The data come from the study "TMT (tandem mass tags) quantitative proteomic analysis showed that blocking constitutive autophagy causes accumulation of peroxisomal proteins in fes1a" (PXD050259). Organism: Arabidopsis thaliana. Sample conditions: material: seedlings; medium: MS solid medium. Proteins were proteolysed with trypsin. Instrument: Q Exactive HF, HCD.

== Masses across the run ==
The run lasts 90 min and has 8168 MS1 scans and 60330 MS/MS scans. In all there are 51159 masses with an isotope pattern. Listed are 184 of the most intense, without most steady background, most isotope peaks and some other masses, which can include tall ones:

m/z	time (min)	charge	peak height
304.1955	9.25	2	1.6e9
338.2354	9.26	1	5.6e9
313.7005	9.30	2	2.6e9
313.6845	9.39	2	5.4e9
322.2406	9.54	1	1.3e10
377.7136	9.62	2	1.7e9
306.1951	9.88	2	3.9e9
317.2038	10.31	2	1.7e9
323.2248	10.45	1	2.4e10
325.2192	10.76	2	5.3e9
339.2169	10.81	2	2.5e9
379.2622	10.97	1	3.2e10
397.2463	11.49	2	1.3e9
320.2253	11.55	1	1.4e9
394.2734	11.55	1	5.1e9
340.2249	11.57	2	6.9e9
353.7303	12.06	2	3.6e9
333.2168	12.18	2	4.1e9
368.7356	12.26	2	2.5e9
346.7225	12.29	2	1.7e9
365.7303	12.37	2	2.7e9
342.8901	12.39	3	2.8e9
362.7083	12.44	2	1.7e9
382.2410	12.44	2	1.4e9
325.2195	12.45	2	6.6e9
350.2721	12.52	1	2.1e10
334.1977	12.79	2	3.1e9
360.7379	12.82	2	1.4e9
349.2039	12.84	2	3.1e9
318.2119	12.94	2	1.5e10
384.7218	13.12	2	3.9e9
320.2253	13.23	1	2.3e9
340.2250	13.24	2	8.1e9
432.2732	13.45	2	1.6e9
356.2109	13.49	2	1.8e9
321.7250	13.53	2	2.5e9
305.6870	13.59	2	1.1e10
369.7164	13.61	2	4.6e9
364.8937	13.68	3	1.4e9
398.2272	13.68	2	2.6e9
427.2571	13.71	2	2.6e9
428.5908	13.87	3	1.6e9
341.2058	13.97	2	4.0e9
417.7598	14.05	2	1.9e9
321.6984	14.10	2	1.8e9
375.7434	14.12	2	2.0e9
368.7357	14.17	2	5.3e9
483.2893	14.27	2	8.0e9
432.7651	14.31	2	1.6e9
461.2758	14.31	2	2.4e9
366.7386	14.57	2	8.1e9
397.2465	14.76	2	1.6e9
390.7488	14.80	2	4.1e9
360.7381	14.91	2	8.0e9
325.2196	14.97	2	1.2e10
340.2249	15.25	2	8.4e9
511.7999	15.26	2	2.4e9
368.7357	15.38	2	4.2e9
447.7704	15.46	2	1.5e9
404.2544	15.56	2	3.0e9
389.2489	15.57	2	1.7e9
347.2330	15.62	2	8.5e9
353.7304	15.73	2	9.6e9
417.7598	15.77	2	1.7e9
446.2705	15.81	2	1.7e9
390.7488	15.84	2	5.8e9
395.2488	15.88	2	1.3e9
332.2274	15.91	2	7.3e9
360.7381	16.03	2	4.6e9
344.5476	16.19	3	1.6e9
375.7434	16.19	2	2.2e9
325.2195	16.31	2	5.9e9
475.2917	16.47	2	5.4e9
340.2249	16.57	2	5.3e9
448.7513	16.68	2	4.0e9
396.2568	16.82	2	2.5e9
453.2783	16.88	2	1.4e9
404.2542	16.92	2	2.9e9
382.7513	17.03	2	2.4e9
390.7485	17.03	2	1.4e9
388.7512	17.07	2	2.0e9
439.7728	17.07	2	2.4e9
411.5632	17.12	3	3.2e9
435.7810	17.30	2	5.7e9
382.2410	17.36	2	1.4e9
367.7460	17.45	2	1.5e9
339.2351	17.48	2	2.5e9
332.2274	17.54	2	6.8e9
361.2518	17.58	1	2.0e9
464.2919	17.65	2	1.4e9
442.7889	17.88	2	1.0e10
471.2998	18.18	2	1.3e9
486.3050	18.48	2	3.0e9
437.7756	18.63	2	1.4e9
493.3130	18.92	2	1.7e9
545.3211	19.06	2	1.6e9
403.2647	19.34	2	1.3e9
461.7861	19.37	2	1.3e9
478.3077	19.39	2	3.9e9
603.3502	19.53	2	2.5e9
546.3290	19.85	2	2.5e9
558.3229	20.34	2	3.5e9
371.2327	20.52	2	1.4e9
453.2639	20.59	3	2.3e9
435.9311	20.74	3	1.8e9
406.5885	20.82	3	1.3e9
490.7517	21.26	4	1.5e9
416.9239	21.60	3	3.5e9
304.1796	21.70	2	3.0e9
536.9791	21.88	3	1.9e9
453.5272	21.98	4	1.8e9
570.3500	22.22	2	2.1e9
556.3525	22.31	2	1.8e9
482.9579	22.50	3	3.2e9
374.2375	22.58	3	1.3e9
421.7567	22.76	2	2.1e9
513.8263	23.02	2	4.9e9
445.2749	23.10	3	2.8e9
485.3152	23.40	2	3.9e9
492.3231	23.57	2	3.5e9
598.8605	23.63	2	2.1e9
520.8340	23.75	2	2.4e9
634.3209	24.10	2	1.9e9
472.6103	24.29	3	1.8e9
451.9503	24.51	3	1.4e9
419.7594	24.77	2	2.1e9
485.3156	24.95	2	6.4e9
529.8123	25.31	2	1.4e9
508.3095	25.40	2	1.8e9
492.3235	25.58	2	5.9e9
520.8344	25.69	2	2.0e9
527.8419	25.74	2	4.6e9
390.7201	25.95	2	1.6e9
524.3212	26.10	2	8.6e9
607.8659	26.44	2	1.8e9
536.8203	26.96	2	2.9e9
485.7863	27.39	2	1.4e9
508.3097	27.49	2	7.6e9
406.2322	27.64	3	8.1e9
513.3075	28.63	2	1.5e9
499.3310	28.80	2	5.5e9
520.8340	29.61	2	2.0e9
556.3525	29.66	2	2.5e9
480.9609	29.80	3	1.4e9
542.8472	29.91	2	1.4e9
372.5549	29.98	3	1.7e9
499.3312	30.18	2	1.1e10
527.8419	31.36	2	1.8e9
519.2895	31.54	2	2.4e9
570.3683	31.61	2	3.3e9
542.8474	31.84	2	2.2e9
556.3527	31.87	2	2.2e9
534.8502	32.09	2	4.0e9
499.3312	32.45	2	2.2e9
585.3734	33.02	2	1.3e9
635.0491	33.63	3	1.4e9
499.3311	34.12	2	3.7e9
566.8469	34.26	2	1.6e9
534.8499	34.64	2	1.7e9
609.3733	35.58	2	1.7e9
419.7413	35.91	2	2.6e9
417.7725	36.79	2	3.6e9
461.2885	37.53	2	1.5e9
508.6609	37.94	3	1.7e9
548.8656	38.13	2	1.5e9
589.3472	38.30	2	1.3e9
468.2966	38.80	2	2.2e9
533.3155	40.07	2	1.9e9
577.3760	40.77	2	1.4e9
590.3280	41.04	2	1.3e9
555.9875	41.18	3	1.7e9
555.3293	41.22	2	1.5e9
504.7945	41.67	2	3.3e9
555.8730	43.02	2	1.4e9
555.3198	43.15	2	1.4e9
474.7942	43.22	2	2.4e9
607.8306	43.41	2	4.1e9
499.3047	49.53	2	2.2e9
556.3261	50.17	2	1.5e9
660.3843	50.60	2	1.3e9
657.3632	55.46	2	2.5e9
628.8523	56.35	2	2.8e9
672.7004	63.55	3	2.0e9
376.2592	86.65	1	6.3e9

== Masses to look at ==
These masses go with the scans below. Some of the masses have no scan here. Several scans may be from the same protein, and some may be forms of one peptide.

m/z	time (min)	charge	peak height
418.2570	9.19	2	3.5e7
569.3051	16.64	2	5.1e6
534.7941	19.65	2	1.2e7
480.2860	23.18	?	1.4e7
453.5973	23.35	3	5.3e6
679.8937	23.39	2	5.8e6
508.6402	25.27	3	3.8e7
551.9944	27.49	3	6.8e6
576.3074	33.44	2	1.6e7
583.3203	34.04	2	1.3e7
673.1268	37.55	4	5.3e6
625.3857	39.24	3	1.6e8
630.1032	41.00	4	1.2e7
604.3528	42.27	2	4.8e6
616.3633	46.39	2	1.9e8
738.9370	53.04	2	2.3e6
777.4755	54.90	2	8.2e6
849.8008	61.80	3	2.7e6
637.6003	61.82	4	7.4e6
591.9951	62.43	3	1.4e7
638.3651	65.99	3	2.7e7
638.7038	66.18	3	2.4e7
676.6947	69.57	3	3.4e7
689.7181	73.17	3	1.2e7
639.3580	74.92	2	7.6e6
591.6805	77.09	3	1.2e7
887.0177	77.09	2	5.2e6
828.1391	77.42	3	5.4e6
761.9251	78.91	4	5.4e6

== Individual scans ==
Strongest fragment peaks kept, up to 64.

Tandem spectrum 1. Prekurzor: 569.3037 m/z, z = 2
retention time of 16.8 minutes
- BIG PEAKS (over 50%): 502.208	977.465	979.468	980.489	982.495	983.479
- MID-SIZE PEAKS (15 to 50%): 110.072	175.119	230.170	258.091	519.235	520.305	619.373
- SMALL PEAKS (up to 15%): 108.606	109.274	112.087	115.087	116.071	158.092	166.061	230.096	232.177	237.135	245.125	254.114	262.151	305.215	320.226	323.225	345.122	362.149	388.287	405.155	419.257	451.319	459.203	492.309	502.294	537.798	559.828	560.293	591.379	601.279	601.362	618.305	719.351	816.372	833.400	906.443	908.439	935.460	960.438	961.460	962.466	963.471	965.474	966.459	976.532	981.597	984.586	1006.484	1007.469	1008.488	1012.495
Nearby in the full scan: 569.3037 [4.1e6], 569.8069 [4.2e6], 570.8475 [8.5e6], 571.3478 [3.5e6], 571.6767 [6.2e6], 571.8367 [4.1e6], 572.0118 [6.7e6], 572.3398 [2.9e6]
Leading candidate: (tmtpro)-NTVPC(cam)SR (secure, 99%)
From: Protein RALF-like 33 (RALFL33, Q8L9P8)
Fragment matches:
y4-NH3 502.208
y1 175.119
y4 519.235
b3 619.373
b2 520.305
b1 419.257
a3 591.379
Imm-R-NH3 112.087
cleaved tag 305.215
y5 618.305
y6 719.351
b3-H2O 601.362
y2 262.151
int(PC(cam)S) 345.122
precursor-H2O^2 560.293
y3-NH3 405.155
y1-NH3 158.092
a2 492.309
y2-NH3 245.125
b2-H2O 502.294
y5-NH3 601.279

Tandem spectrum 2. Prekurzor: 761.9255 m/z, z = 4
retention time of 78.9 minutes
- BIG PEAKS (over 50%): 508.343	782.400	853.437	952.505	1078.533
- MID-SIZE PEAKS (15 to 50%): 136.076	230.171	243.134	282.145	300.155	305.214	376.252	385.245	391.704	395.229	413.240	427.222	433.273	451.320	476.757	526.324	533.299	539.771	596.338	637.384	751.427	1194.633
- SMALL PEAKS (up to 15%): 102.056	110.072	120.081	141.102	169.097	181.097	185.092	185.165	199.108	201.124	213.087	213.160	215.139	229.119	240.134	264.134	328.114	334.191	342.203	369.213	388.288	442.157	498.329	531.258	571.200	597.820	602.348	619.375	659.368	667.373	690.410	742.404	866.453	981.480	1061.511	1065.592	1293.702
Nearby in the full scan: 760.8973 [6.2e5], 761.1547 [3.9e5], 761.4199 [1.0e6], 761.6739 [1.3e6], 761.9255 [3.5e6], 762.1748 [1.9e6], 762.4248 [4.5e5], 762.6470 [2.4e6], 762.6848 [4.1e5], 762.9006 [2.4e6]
Leading candidate: (tmtpro)-APEGTPAAGGMLVVIVHSAEDVEGK(tmtpro) with an M+2 precursor (probable, 85%) or other (outside chance, 15%)
From: Synaptotagmin-1 (SYT1, Q9SKR2)
Fragment matches:
y2 508.343
y1 451.320
b1 376.252
y3 637.384
cleaved tag 305.214
b22-H2O^2 1194.633
b5-H2O 742.404
b4 659.368
b3 602.348
Imm-H 110.072
y3-H2O 619.375
Imm-E 102.056

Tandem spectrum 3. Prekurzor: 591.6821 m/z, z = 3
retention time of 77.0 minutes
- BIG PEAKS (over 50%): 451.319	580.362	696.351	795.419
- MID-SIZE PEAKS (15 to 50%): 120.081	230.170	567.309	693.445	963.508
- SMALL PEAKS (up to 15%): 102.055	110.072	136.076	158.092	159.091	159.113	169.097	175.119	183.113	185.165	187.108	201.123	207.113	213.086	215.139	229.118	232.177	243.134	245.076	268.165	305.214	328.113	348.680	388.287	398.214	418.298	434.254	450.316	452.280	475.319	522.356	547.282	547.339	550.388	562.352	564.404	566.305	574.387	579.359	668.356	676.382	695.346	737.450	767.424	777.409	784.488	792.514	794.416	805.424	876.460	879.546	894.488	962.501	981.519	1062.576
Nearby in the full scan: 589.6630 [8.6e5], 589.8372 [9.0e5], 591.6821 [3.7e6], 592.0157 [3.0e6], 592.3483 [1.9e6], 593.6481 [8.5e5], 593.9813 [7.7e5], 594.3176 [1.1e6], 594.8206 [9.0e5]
Leading candidate: (tmtpro)-FDEVVSVIEK(tmtpro) (secure, 99%)
From: GPN-loop GTPase QQT2 (QQT2, Q8W586)
Fragment matches:
b3 696.351
y1 451.319
b4 795.419
y2 580.362
b6-H2O 963.508
y3 693.445
b2 567.309
Imm-F 120.081
cleaved tag 305.214
Imm-E 102.055
a4 767.424
b5 894.488
int(VS) 187.108
int(VS-H2O) 169.097
b1 452.280
b6 981.519
int(VS-CO) 159.113
y2-H2O 562.352
a3 668.356
y5 879.546
int(IE-CO) 215.139
int(IE) 243.134
b4-H2O 777.409
y4 792.514
b7-H2O 1062.576
int(EV-CO) 201.123
int(DE) 245.076
int(EV) 229.118

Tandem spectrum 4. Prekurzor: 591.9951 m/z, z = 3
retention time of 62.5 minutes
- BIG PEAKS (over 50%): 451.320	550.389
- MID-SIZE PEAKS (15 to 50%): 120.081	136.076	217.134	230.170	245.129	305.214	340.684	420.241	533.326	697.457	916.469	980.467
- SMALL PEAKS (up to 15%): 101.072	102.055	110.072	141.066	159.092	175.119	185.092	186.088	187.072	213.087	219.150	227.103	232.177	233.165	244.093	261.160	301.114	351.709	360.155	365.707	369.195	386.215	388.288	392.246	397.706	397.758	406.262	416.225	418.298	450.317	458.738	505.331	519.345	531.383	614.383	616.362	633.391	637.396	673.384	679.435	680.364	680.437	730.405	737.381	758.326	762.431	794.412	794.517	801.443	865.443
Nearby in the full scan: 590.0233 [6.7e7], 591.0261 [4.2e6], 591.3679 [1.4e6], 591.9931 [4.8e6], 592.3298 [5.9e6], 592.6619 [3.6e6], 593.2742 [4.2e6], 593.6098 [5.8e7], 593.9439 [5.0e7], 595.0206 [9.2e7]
Leading candidate: (tmtpro)-DLM(ox)GGADPFVK(tmtpro) (secure, 99%)
From: Synaptotagmin-1 (SYT1, Q9SKR2)
Fragment matches:
y1 451.320
y2 550.389
Imm-F 120.081
b2 533.326
int(PF-CO) 217.134
b1 420.241
y3 697.457
int(PF) 245.129
b7-CH4SO 916.469
b7 980.467
cleaved tag 305.214
y4 794.517
b3 680.364
int(GGA) 186.088
int(GGAD) 301.114
b3-CH4SO 616.362
int(DP) 213.087
a2 505.331
b5-CH4SO 730.405
int(DP-CO) 185.092
y3-NH3 680.437
b6 865.443
y4^2 397.758
b6-CH4SO 801.443
b4-CH4SO 673.384
int(GAD) 244.093
b4 737.381
int(DPF) 360.155
a1 392.246
int(AD) 187.072

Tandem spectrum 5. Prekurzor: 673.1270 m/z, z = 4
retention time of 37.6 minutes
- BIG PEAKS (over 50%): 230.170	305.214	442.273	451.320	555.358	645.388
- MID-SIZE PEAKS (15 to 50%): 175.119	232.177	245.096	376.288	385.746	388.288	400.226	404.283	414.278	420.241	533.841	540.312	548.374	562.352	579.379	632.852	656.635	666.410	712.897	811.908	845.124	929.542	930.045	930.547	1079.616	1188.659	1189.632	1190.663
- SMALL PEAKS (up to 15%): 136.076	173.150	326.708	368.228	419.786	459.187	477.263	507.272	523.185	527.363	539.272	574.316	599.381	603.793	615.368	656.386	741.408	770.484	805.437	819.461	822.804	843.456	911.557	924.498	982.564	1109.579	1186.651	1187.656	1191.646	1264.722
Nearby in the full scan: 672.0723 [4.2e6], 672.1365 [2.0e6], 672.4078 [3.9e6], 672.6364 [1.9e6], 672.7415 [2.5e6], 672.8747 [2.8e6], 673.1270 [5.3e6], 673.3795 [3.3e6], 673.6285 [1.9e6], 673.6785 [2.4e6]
Leading candidate: (tmtpro)-K(tmtpro)TLDGGEDGQPPDK(tmtpro)YR with an M+1 precursor (secure, 99%)
From: Synaptotagmin-1 (SYT1, Q9SKR2)
Fragment matches:
int(PDK(tmtpro)) 645.388
cleaved tag 305.214
y6^2 540.312
y8^2 632.852
y6 1079.616
b4^2 533.841
y3^2 385.746
y1 175.119
b8^2 712.897
b5^2 562.352
y12^2 811.908
y3 770.484
b10^2 805.437
b2^2 419.786
Imm-Y 136.076
y5 982.564
b9^2 741.408

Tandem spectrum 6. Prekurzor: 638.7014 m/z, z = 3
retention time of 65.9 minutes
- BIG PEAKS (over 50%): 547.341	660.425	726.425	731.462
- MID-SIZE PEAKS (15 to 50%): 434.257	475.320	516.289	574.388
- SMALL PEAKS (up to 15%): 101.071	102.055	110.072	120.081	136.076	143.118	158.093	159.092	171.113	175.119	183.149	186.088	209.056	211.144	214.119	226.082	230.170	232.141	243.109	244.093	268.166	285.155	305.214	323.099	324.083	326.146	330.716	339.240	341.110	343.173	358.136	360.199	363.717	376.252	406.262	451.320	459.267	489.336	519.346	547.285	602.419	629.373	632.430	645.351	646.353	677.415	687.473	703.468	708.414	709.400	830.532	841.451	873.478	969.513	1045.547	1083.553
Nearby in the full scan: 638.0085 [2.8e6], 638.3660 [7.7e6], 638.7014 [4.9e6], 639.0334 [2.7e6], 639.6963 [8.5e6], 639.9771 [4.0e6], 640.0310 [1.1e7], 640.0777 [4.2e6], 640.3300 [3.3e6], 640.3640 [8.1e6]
Leading candidate: (tmtpro)-EIIAVNQDPLGVQGR with an M+1 precursor (secure, 99%)
From: Alpha-galactosidase 3 (AGAL3, Q8VXZ7)
Fragment matches:
y7 726.425
b2 547.341
b4 731.462
b3 660.425
b1 434.257
y5 516.289
y1 175.119
y6 629.373
a2 519.346
int(PL-CO) 183.149
b5 830.532
y3 360.199
y8 841.451
Imm-Q 101.071
y7-NH3 709.400
cleaved tag 305.214
int(NQ) 243.109
int(PLG) 268.166
y1-NH3 158.093
y2 232.141
a1 406.262
int(NQD) 358.136
a3 632.430
y10 1083.553
int(AV-CO) 143.118
int(PL) 211.144
y4 459.267
Imm-E 102.055
int(AV) 171.113
int(VN) 214.119
y3-NH3 343.173
int(AVN) 285.155
y7^2 363.717
int(QG) 186.088
a4 703.468
int(QD) 244.093
y9 969.513

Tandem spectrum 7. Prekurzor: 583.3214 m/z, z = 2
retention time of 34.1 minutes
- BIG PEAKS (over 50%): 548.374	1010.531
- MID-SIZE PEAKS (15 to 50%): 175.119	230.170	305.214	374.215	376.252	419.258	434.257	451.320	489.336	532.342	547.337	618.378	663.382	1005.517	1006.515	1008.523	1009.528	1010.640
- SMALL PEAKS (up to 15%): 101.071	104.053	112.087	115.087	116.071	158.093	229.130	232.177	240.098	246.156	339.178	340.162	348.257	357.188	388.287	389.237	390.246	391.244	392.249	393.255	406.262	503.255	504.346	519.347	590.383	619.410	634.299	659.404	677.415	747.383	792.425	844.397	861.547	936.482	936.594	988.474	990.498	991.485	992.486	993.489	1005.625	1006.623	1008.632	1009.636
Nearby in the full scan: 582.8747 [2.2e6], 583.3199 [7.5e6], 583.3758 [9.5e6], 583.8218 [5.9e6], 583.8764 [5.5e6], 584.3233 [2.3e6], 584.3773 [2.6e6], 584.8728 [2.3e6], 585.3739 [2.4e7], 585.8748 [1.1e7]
Leading candidate: (tmtpro)-NLMEQAR (secure, 99%)
From: hypothetical protein (AT9943_LOCUS3624, A0A7G2DZW6)
Fragment matches:
y1 175.119
b2 532.342
y3 374.215
cleaved tag 305.214
b3 663.382
b1 419.258
y1-NH3 158.093
b4 792.425
Imm-M 104.053
Imm-R-NH3 112.087
y2 246.156
y2-NH3 229.130
Imm-Q 101.071
y6 747.383
y3-NH3 357.188
y5 634.299
a2 504.346
y4 503.255

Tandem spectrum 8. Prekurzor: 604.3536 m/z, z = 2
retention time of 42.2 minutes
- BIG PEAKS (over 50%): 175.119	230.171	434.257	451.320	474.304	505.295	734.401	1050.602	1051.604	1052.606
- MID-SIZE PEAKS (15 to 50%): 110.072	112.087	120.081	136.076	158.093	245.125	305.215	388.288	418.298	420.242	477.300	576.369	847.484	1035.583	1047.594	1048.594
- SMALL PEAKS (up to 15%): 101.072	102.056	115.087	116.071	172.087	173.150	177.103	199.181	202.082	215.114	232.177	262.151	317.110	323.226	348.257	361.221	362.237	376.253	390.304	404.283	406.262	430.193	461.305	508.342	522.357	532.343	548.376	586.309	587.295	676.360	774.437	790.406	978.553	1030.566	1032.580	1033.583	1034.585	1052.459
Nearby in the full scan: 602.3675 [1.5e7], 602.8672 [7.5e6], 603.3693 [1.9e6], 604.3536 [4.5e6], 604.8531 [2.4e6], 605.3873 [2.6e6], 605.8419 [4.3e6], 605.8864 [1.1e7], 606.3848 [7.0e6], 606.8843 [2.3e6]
Leading candidate: (tmtpro)-INSDLVSR (secure, 99%)
From: Kinesin-like protein KIN-14E (KIN14E, Q9FHN8)
Fragment matches:
y4 474.304
y1 175.119
b4 734.401
cleaved tag 305.215
b1 418.298
y1-NH3 158.093
b7 13C2 1035.583
y2-NH3 245.125
b5 847.484
Imm-R-NH3 112.087
b7 13C 1034.585
int(NSDL) 430.193
b7 1033.583
y2 262.151
a1 390.304
int(NSD) 317.110
y7 790.406
b2 532.343
y6 676.360
y3 361.221

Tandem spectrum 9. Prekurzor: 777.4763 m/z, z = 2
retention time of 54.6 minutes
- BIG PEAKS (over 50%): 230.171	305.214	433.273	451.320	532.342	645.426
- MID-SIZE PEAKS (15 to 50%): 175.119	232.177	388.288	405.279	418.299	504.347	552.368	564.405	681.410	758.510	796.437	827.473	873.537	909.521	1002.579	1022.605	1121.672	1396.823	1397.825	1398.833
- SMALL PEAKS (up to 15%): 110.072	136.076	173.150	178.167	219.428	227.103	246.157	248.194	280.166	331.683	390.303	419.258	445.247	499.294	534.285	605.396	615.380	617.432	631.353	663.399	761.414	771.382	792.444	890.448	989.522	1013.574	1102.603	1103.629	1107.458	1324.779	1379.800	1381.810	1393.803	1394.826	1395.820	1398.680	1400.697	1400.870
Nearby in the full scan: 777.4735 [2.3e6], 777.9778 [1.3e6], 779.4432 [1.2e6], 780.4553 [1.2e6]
Leading candidate: (tmtpro)-QVLLDETK(tmtpro) (secure, 99%)
From: Deoxyhypusine hydroxylase (At3g58180, Q94JW0)
Fragment matches:
b1 433.273
y1 451.320
b2 532.342
b3 645.426
cleaved tag 305.214
b5 873.537
y3 681.410
y4 796.437
y2 552.368
b4 758.510
y5 909.521
y6 1022.605
a1 405.279
b6 1002.579
a2 504.347
y7 1121.672
b7 1103.629
y3-H2O 663.399
a3 617.432

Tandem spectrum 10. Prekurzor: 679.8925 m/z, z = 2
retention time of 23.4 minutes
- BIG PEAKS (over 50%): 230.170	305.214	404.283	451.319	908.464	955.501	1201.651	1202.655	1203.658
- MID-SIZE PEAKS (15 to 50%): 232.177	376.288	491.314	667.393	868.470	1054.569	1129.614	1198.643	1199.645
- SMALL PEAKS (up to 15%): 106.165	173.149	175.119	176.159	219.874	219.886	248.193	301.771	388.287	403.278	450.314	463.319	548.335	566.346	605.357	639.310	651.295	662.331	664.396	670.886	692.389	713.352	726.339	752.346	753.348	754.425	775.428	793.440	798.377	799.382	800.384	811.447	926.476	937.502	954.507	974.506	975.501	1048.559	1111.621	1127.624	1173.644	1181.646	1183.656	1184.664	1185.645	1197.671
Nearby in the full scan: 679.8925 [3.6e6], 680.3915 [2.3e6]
Leading candidate: (tmtpro)-VSGGSTDK(tmtpro) (secure, 99%)
From: IAA-alanine resistance protein 1 (IAR1, Q9M647)
Fragment matches:
b1 404.283
y1 451.319
y7 955.501
b7 908.464
cleaved tag 305.214
a1 376.288
b2 491.314
y6 868.470
y3 667.393
y5 811.447
y2 566.346
b4 605.357
b5 692.389
y4 754.425
b3 548.335
b6 793.440
precursor-H2O^2 670.886
a5 664.396
b6-H2O 775.428
a2 463.319

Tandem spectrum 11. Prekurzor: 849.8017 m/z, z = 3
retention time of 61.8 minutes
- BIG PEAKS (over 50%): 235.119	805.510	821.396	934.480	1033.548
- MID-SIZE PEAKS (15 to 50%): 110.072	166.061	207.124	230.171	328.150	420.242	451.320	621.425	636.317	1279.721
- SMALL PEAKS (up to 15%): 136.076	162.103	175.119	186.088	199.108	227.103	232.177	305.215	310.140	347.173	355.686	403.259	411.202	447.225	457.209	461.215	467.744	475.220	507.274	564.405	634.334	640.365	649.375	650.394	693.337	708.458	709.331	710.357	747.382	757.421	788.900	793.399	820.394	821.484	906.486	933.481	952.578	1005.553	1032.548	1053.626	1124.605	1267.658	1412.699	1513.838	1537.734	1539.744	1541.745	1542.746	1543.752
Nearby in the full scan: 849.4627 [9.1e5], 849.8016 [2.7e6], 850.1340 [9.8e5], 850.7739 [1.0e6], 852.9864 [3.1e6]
Leading candidate: (tmtpro)-DSEGQLVPHPETFPSGIK(tmtpro) with an M+1 precursor (secure, 99%)
From: Alpha-galactosidase 3 (AGAL3, Q8VXZ7)
Fragment matches:
y5 805.510
b5 821.396
b6 934.480
b7 1033.548
int(PH) 235.119
y1 451.320
int(PH-CO) 207.124
y9 1279.721
Imm-H 110.072
b3 636.317
b1 420.242
int(PET) 328.150
y3 621.425
y6 952.578
y4 708.458
int(PE) 227.103
b4 693.337
a6 906.486
y7 1053.626
cleaved tag 305.215
int(PET-H2O) 310.140
a5 793.399
int(GQ) 186.088
a7 1005.553
y11 1513.838
y2 564.405
y9^2 640.365
b9^2 634.334
b12-H2O^2 788.900
int(PETF) 475.220
b9 1267.658
b2 507.274
y5^2 403.259
int(PE-CO) 199.108
int(PHPETF) 709.331
y11^2 757.421
int(PHPE) 461.215
b11^2 747.382

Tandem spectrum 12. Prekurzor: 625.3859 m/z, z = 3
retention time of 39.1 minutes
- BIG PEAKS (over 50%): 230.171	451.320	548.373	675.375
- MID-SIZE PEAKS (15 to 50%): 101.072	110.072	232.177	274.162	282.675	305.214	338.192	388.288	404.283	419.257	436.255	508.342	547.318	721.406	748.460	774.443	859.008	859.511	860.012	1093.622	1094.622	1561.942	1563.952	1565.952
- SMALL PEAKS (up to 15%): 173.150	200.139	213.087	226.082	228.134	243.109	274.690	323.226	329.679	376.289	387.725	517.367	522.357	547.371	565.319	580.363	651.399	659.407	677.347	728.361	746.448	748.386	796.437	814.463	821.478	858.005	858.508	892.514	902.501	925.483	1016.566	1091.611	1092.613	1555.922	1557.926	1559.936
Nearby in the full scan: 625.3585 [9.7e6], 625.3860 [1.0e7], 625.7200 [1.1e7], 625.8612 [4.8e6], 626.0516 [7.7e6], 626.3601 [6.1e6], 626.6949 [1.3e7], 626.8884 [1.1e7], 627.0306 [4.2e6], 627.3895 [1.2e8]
Leading candidate: (tmtpro)-VIK(tmtpro)ESEEK(tmtpro) (probable, 90%)
From: Glutathione S-transferase F10 (GSTF10, P42761)
Fragment matches:
y1 451.320
cleaved tag 305.214
b1 404.283
y4 796.437
b2 517.367
a1 376.289
y5 925.483
y2 580.363

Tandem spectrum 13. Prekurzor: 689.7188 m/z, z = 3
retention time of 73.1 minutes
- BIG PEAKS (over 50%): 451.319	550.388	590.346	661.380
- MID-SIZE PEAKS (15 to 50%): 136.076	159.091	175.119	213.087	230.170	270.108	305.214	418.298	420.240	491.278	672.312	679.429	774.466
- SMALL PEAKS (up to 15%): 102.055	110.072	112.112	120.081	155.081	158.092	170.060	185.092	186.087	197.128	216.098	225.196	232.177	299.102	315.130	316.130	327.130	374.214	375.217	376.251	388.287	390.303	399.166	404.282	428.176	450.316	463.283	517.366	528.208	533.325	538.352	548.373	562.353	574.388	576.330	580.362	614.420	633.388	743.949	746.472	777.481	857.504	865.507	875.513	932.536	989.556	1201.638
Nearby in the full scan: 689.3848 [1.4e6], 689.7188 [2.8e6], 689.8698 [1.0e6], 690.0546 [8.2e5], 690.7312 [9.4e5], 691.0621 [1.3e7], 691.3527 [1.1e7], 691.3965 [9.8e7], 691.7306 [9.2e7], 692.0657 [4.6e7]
Leading candidate: (tmtpro)-DAVALTGGPDWEVK(tmtpro) with an M+1 precursor (secure, 99%)
From: Peroxidase 17 (PER17, Q9SJZ2)
Fragment matches:
y1 451.319
b4 661.380
y2 550.388
b3 590.346
Imm-W 159.091
b5 774.466
y3 679.429
int(PD) 213.087
b2 491.278
b1 420.240
cleaved tag 305.214
int(GPD) 270.108
b8 989.556
b6 875.513
a3 562.353
y4 865.507
int(GGPD) 327.130
int(WE) 316.130
b7 932.536
int(PDW) 399.166
Imm-E 102.055
int(PD-CO) 185.092
b10 1201.638
int(PDWE) 528.208
b6-H2O 857.504
int(GP) 155.081
a5 746.472
a4 633.388
int(TGG) 216.098
a2 463.283

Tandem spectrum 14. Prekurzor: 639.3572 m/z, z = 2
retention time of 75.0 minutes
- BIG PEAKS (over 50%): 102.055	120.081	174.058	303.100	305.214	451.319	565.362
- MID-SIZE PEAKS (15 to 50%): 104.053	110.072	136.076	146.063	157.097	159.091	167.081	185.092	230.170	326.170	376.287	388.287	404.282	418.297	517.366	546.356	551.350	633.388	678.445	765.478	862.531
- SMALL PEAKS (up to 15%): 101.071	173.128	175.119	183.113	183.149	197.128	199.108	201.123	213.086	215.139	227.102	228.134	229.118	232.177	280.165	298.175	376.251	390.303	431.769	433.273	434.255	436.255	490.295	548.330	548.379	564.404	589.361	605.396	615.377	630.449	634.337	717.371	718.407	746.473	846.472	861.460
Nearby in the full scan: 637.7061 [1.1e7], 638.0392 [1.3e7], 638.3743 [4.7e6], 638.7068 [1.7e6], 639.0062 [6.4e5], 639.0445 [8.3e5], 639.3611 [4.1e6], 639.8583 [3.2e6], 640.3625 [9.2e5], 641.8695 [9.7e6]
Leading candidate: (ac)-MEIPSLNK(tmtpro) (secure, 99%)
From: Probable histone-arginine methyltransferase 1.4 (PRMT14, A3KPF2)
Fragment matches:
b1 174.058
y1 451.319
Imm-E 102.055
b2 303.100
y2 565.362
cleaved tag 305.214
y5 862.531
a1 146.063
y4 765.478
y3 678.445
Imm-M 104.053
int(IPS-H2O) 280.165
y5^2 431.769
y2-NH3 548.330
int(IPS) 298.175

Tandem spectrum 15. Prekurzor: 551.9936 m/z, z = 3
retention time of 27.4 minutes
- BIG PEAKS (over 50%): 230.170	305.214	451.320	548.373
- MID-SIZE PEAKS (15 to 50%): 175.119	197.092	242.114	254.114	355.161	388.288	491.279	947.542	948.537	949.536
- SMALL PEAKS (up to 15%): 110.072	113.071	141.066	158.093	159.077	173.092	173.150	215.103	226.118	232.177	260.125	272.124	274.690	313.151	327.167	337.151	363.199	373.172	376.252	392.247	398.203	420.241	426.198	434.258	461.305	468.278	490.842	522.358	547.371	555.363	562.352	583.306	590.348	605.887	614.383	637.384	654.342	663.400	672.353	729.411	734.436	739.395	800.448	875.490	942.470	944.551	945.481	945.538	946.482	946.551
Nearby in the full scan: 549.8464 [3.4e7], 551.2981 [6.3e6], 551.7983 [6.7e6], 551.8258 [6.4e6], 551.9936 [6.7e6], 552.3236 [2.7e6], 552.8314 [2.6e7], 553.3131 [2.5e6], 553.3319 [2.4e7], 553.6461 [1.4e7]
Leading candidate: (ac)-ATGTATEK(tmtpro)PK(tmtpro) (secure, 99%)
From: hypothetical protein (AT9943_LOCUS1897, A0A7G2DV77)
Fragment matches:
y2 548.373
y1 451.320
cleaved tag 305.214
b4-H2O 355.161
b3-H2O 254.114
int(TGT-H2O) 242.114
b2-H2O 197.092
int(TEK(tmtpro)) 663.400
b3 272.124
b2 215.103
b5-H2O 426.198
y3^2 490.842
y2^2 274.690
y5^2 605.887
int(ATEK(tmtpro)) 734.436
b4 373.172
int(TGT) 260.125
y4^2 555.363

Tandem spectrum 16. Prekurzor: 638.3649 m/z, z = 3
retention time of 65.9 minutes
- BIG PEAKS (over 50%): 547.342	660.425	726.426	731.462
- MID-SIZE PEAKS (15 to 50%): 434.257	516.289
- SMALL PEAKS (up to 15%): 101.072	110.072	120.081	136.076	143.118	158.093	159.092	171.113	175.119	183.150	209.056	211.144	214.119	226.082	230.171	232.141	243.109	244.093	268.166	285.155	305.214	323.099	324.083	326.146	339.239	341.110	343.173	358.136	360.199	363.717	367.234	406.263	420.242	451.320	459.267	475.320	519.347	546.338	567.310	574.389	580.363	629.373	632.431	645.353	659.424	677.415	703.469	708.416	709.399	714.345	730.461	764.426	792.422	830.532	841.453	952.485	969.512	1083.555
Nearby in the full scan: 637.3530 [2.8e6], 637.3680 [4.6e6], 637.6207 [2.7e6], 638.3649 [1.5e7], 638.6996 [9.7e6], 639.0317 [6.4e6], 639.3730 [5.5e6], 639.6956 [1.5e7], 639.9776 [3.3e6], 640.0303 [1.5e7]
Leading candidate: (tmtpro)-EIIAVNQDPLGVQGR (secure, 99%)
From: Alpha-galactosidase 3 (AGAL3, Q8VXZ7)
Fragment matches:
y7 726.426
b4 731.462
b2 547.342
b3 660.425
b1 434.257
y5 516.289
y6 629.373
int(PL-CO) 183.150
b5 830.532
y1 175.119
a2 519.347
y8 841.453
y3 360.199
Imm-Q 101.072
y7-NH3 709.399
int(NQ) 243.109
int(PLG) 268.166
y2 232.141
cleaved tag 305.214
y10 1083.555
int(NQD) 358.136
a1 406.263
int(PL) 211.144
a3 632.431
int(AV-CO) 143.118
y4 459.267
y7^2 363.717
y1-NH3 158.093
y3-NH3 343.173
y9 969.512
int(VN) 214.119
int(AV) 171.113
int(PLGV) 367.234
a4 703.469
int(QD) 244.093
int(AVN) 285.155
y9-NH3 952.485

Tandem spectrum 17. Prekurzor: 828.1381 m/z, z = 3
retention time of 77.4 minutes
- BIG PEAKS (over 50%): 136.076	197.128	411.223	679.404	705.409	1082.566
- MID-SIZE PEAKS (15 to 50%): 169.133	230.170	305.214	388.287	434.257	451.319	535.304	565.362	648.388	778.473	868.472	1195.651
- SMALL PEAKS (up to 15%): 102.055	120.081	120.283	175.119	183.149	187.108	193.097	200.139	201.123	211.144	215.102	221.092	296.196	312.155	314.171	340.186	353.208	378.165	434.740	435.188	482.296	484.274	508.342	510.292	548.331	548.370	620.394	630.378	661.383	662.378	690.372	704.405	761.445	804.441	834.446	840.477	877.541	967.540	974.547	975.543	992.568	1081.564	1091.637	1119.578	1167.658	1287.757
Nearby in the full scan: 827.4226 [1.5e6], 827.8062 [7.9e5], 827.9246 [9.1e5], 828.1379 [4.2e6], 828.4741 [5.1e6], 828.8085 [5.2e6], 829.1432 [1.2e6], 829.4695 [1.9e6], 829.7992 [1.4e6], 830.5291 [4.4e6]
Leading candidate: (tmtpro)-ETLGYVDIPVVDVVNNK(tmtpro) (secure, 99%)
From: Synaptotagmin-1 (SYT1, Q9SKR2)
Fragment matches:
b7 1082.566
b4 705.409
Imm-Y 136.076
int(PVVD) 411.223
int(PV) 197.128
y3 679.404
int(PV-CO) 169.133
b5 868.472
y1 451.319
y4 778.473
b3 648.388
y2 565.362
b8 1195.651
cleaved tag 305.214
b2 535.304
b1 434.257
b6 967.540
int(PVV) 296.196
int(VD) 215.102
y3-NH3 662.378
int(IP) 211.144
y6 992.568
a5 840.477
int(PVVDV) 510.292
int(IP-CO) 183.149
int(VVD) 314.171
y4-NH3 761.445
int(GY-CO) 193.097
y5 877.541
y9 1287.757
int(YVD) 378.165
int(VD-CO) 187.108
int(GYVD) 435.188
int(GY) 221.092
y6-NH3 975.543
y7 1091.637
a8 1167.658
b3-H2O 630.378
a3 620.394
y15^2 974.547
y2-NH3 548.331
Imm-E 102.055

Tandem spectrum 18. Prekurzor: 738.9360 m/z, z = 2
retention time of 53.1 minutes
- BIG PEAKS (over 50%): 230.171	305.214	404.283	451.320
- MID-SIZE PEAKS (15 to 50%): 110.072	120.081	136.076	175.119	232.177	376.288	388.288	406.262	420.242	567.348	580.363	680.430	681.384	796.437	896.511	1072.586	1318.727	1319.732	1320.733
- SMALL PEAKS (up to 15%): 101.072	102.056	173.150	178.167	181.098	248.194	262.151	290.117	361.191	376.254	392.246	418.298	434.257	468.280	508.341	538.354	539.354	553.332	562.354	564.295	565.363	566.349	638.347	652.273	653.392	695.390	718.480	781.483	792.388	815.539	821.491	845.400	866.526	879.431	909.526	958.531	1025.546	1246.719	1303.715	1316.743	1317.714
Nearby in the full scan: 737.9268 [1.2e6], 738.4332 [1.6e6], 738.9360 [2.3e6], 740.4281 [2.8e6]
Leading candidate: (tmtpro)-VYLTDEK(tmtpro) with an M+1 precursor (secure, 99%)
From: Synaptotagmin-1 (SYT1, Q9SKR2)
Fragment matches:
y1 451.320
cleaved tag 305.214
b1 404.283
a1 376.288
b2 567.348
y2 580.363
Imm-Y 136.076
b3 680.430
y4 796.437
y6 1072.586
b5 896.511
y3 695.390
Imm-E 102.056
b4 781.483
y5 909.526
b6 1025.546
a2 539.354
y2-H2O 562.354

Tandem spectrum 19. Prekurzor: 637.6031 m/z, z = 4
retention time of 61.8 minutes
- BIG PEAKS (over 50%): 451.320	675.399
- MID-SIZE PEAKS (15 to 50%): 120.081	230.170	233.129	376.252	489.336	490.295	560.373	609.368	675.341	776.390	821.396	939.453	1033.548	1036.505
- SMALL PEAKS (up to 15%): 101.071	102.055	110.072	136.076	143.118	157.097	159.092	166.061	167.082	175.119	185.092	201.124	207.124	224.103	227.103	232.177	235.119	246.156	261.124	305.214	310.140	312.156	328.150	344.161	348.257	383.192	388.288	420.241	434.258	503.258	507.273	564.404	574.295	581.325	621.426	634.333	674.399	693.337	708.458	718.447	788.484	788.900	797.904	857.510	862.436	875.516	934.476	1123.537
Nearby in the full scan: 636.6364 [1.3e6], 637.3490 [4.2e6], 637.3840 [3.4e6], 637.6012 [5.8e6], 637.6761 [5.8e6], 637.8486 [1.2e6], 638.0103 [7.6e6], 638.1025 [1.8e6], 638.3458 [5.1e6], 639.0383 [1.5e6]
Leading candidate: (tmtpro)-DSEGQLVPHPETFPSGIK(tmtpro) with an M+1 precursor (secure, 99%)
From: Alpha-galactosidase 3 (AGAL3, Q8VXZ7)
Fragment matches:
y1 451.320
b7 1033.548
b5 821.396
Imm-F 120.081
cleaved tag 305.214
y5-NH3 788.484
b6 934.476
y4 708.458
y3 621.426
y2 564.404
b12-H2O^2 788.900
b1 420.241
Imm-H 110.072
b9^2 634.333
int(PET) 328.150
int(PET-H2O) 310.140
Imm-E 102.055
b12^2 797.904
b2 507.273
b13-H2O^2 862.436
b4 693.337
Imm-Q 101.071

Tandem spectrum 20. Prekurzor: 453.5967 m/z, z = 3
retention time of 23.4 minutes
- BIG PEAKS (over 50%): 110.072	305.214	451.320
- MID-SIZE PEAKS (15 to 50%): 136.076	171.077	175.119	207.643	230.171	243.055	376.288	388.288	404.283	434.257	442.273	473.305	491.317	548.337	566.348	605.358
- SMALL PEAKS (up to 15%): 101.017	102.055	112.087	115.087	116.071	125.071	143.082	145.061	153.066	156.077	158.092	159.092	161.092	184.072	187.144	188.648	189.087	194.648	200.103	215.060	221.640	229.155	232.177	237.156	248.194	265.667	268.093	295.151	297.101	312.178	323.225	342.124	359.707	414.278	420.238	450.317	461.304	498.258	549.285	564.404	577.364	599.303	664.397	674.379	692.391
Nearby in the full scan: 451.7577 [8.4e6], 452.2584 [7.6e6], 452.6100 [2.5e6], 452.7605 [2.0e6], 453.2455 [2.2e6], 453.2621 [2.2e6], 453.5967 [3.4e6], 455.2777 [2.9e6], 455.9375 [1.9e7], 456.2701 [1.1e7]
The same neutral mass as scan 10, in a different charge state and at about the same time. Recurring here: scan 10's b1, b2, b3, b4, b5, y1 and y2.
Leading candidate: (tmtpro)-VSGGSTDK(tmtpro) (secure, 99%)
From: IAA-alanine resistance protein 1 (IAR1, Q9M647)
Fragment matches:
cleaved tag 305.214
y1 451.320
b1 404.283
y2 566.348
b4 605.358
b3 548.337
b2 491.317
a1 376.288
b2-H2O 473.305
b5-H2O 674.379
a4 577.364
a5 664.397
b5 692.391

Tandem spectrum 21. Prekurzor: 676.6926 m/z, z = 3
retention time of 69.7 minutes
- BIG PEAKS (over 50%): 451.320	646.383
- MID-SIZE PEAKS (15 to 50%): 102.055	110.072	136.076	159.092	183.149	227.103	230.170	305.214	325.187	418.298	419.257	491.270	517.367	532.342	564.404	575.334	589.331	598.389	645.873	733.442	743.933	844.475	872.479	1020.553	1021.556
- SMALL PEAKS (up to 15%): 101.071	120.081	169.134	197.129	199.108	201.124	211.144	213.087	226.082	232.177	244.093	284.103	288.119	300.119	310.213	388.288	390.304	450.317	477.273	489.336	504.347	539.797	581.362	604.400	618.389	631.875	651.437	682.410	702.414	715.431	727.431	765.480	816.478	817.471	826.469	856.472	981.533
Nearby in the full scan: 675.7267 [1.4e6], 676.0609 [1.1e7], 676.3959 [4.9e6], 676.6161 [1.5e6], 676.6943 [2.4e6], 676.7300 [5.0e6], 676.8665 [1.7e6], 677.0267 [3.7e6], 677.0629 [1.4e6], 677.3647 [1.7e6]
Leading candidate: (tmtpro)-NLNPEWNEEFK(tmtpro) (secure, 99%)
From: Synaptotagmin-1 (SYT1, Q9SKR2)
Fragment matches:
y1 451.320
b3 646.383
Imm-W 159.092
int(LNP) 325.187
y2 598.389
b5 872.479
b1 419.257
b2 532.342
cleaved tag 305.214
Imm-E 102.055
Imm-F 120.081
y3 727.431
y2-NH3 581.362
a3 618.389
y4 856.472
a2 504.347

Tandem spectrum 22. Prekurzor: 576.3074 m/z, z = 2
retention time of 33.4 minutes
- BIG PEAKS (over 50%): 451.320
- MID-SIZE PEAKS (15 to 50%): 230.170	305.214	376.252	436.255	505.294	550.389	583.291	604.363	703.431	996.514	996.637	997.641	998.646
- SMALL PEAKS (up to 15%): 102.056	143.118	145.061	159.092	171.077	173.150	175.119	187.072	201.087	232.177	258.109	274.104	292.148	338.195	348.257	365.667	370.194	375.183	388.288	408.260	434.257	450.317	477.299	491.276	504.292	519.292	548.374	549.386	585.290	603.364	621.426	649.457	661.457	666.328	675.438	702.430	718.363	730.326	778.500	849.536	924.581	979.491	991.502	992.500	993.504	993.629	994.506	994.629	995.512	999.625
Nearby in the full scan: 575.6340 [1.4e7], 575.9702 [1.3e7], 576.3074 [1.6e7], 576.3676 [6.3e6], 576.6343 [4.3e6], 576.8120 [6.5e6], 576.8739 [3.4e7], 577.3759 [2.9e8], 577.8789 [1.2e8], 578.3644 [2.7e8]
Leading candidate: (tmtpro)-EVGNSWR (uncertain, 40%) or other (uncertain, 60%)
From: Alpha-galactosidase 3 (AGAL3, Q8VXZ7), if the peptide is right
Fragment matches:
cleaved tag 305.214
y1 175.119
y6 718.363
Imm-W 159.092
Imm-E 102.056
b1 434.257

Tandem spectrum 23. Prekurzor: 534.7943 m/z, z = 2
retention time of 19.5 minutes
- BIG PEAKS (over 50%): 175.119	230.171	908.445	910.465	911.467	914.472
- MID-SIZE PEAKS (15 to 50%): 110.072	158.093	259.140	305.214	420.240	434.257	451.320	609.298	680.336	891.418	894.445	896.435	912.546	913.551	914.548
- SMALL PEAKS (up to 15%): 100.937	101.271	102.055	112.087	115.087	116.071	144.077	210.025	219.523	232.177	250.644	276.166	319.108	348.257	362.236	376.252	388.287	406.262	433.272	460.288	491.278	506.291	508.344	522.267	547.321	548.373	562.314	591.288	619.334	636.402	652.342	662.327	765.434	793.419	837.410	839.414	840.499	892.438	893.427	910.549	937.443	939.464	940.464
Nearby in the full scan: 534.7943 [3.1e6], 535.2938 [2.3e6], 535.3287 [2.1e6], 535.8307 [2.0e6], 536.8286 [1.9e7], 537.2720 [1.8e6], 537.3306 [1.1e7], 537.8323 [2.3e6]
Leading candidate: (tmtpro)-GC(cam)SAITR (secure, 99%)
From: Protein RALF-like 33 (RALFL33, Q8L9P8) (or a close relative)
Fragment matches:
y1 175.119
b4 680.336
cleaved tag 305.214
b3 609.298
y2-NH3 259.140
y1-NH3 158.093
Imm-R-NH3 112.087
b5 793.419
a4 652.342
y2 276.166
b3-H2O 591.288
y4 460.288
y5 547.321
b2 522.267
int(C(cam)SA) 319.108
b1 362.236
b4-H2O 662.327

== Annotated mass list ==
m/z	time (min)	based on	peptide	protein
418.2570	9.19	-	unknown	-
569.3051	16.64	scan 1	(tmtpro)-NTVPC(cam)SR	RALFL33
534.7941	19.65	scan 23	(tmtpro)-GC(cam)SAITR	RALFL33 (or a close relative)
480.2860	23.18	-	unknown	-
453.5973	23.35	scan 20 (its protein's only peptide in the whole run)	(tmtpro)-VSGGSTDK(tmtpro)	IAR1 (rests on one peptide)
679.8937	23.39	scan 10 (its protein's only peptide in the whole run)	(tmtpro)-VSGGSTDK(tmtpro)	IAR1 (rests on one peptide)
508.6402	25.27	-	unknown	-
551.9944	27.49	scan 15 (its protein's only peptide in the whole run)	(ac)-ATGTATEK(tmtpro)PK(tmtpro)	hypothetical protein (A0A7G2DV77) (rests on one peptide)
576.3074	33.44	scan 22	(tmtpro)-EVGNSWR (only a guess)	AGAL3, if the peptide is right
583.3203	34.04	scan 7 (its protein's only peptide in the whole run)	(tmtpro)-NLMEQAR	hypothetical protein (A0A7G2DZW6) (rests on one peptide)
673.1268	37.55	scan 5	(tmtpro)-K(tmtpro)TLDGGEDGQPPDK(tmtpro)YR with an M+1 precursor	SYT1
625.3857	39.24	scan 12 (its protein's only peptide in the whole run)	(tmtpro)-VIK(tmtpro)ESEEK(tmtpro)	GSTF10 (rests on one peptide)
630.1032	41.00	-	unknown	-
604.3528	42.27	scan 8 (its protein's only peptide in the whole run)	(tmtpro)-INSDLVSR	KIN14E (rests on one peptide)
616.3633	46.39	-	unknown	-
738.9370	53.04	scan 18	(tmtpro)-VYLTDEK(tmtpro) with an M+1 precursor	SYT1
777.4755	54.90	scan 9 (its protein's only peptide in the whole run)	(tmtpro)-QVLLDETK(tmtpro)	At3g58180 (rests on one peptide)
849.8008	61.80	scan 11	(tmtpro)-DSEGQLVPHPETFPSGIK(tmtpro) with an M+1 precursor	AGAL3
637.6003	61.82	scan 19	(tmtpro)-DSEGQLVPHPETFPSGIK(tmtpro) with an M+1 precursor	AGAL3
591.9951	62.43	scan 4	(tmtpro)-DLM(ox)GGADPFVK(tmtpro)	SYT1
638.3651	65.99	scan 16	(tmtpro)-EIIAVNQDPLGVQGR	AGAL3
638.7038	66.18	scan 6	(tmtpro)-EIIAVNQDPLGVQGR with an M+1 precursor	AGAL3
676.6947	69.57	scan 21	(tmtpro)-NLNPEWNEEFK(tmtpro)	SYT1
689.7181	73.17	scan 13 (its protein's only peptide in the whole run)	(tmtpro)-DAVALTGGPDWEVK(tmtpro) with an M+1 precursor	PER17 (rests on one peptide)
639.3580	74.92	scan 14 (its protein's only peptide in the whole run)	(ac)-MEIPSLNK(tmtpro)	PRMT14 (rests on one peptide)
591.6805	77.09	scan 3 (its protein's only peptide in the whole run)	(tmtpro)-FDEVVSVIEK(tmtpro)	QQT2 (rests on one peptide)
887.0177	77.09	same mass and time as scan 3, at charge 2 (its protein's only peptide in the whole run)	(tmtpro)-FDEVVSVIEK(tmtpro)	QQT2 (rests on one peptide)
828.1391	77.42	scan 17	(tmtpro)-ETLGYVDIPVVDVVNNK(tmtpro)	SYT1
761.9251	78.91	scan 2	(tmtpro)-APEGTPAAGGMLVVIVHSAEDVEGK(tmtpro) with an M+2 precursor	SYT1

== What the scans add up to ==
- Scans 1 and 23: 2 peptides of Protein RALF-like 33 (RALFL33, Q8L9P8). These scans cover residues 81-87 and 107-113 of its 116 residues. 1 of the peptides could also come from a close relative.
- Scans 2, 4, 5, 17, 18 and 21: 6 peptides of Synaptotagmin-1 (SYT1, Q9SKR2). These scans cover residues 132-138, 276-286, 305-315, 366-381, 411-435 and 499-515 of its 541 residues.
- Scans 6, 11, 16 and 19: 2 peptides of Alpha-galactosidase 3 (AGAL3, Q8VXZ7). These scans cover residues 124-141 and 328-342 of its 437 residues. Scan 22 may belong here too.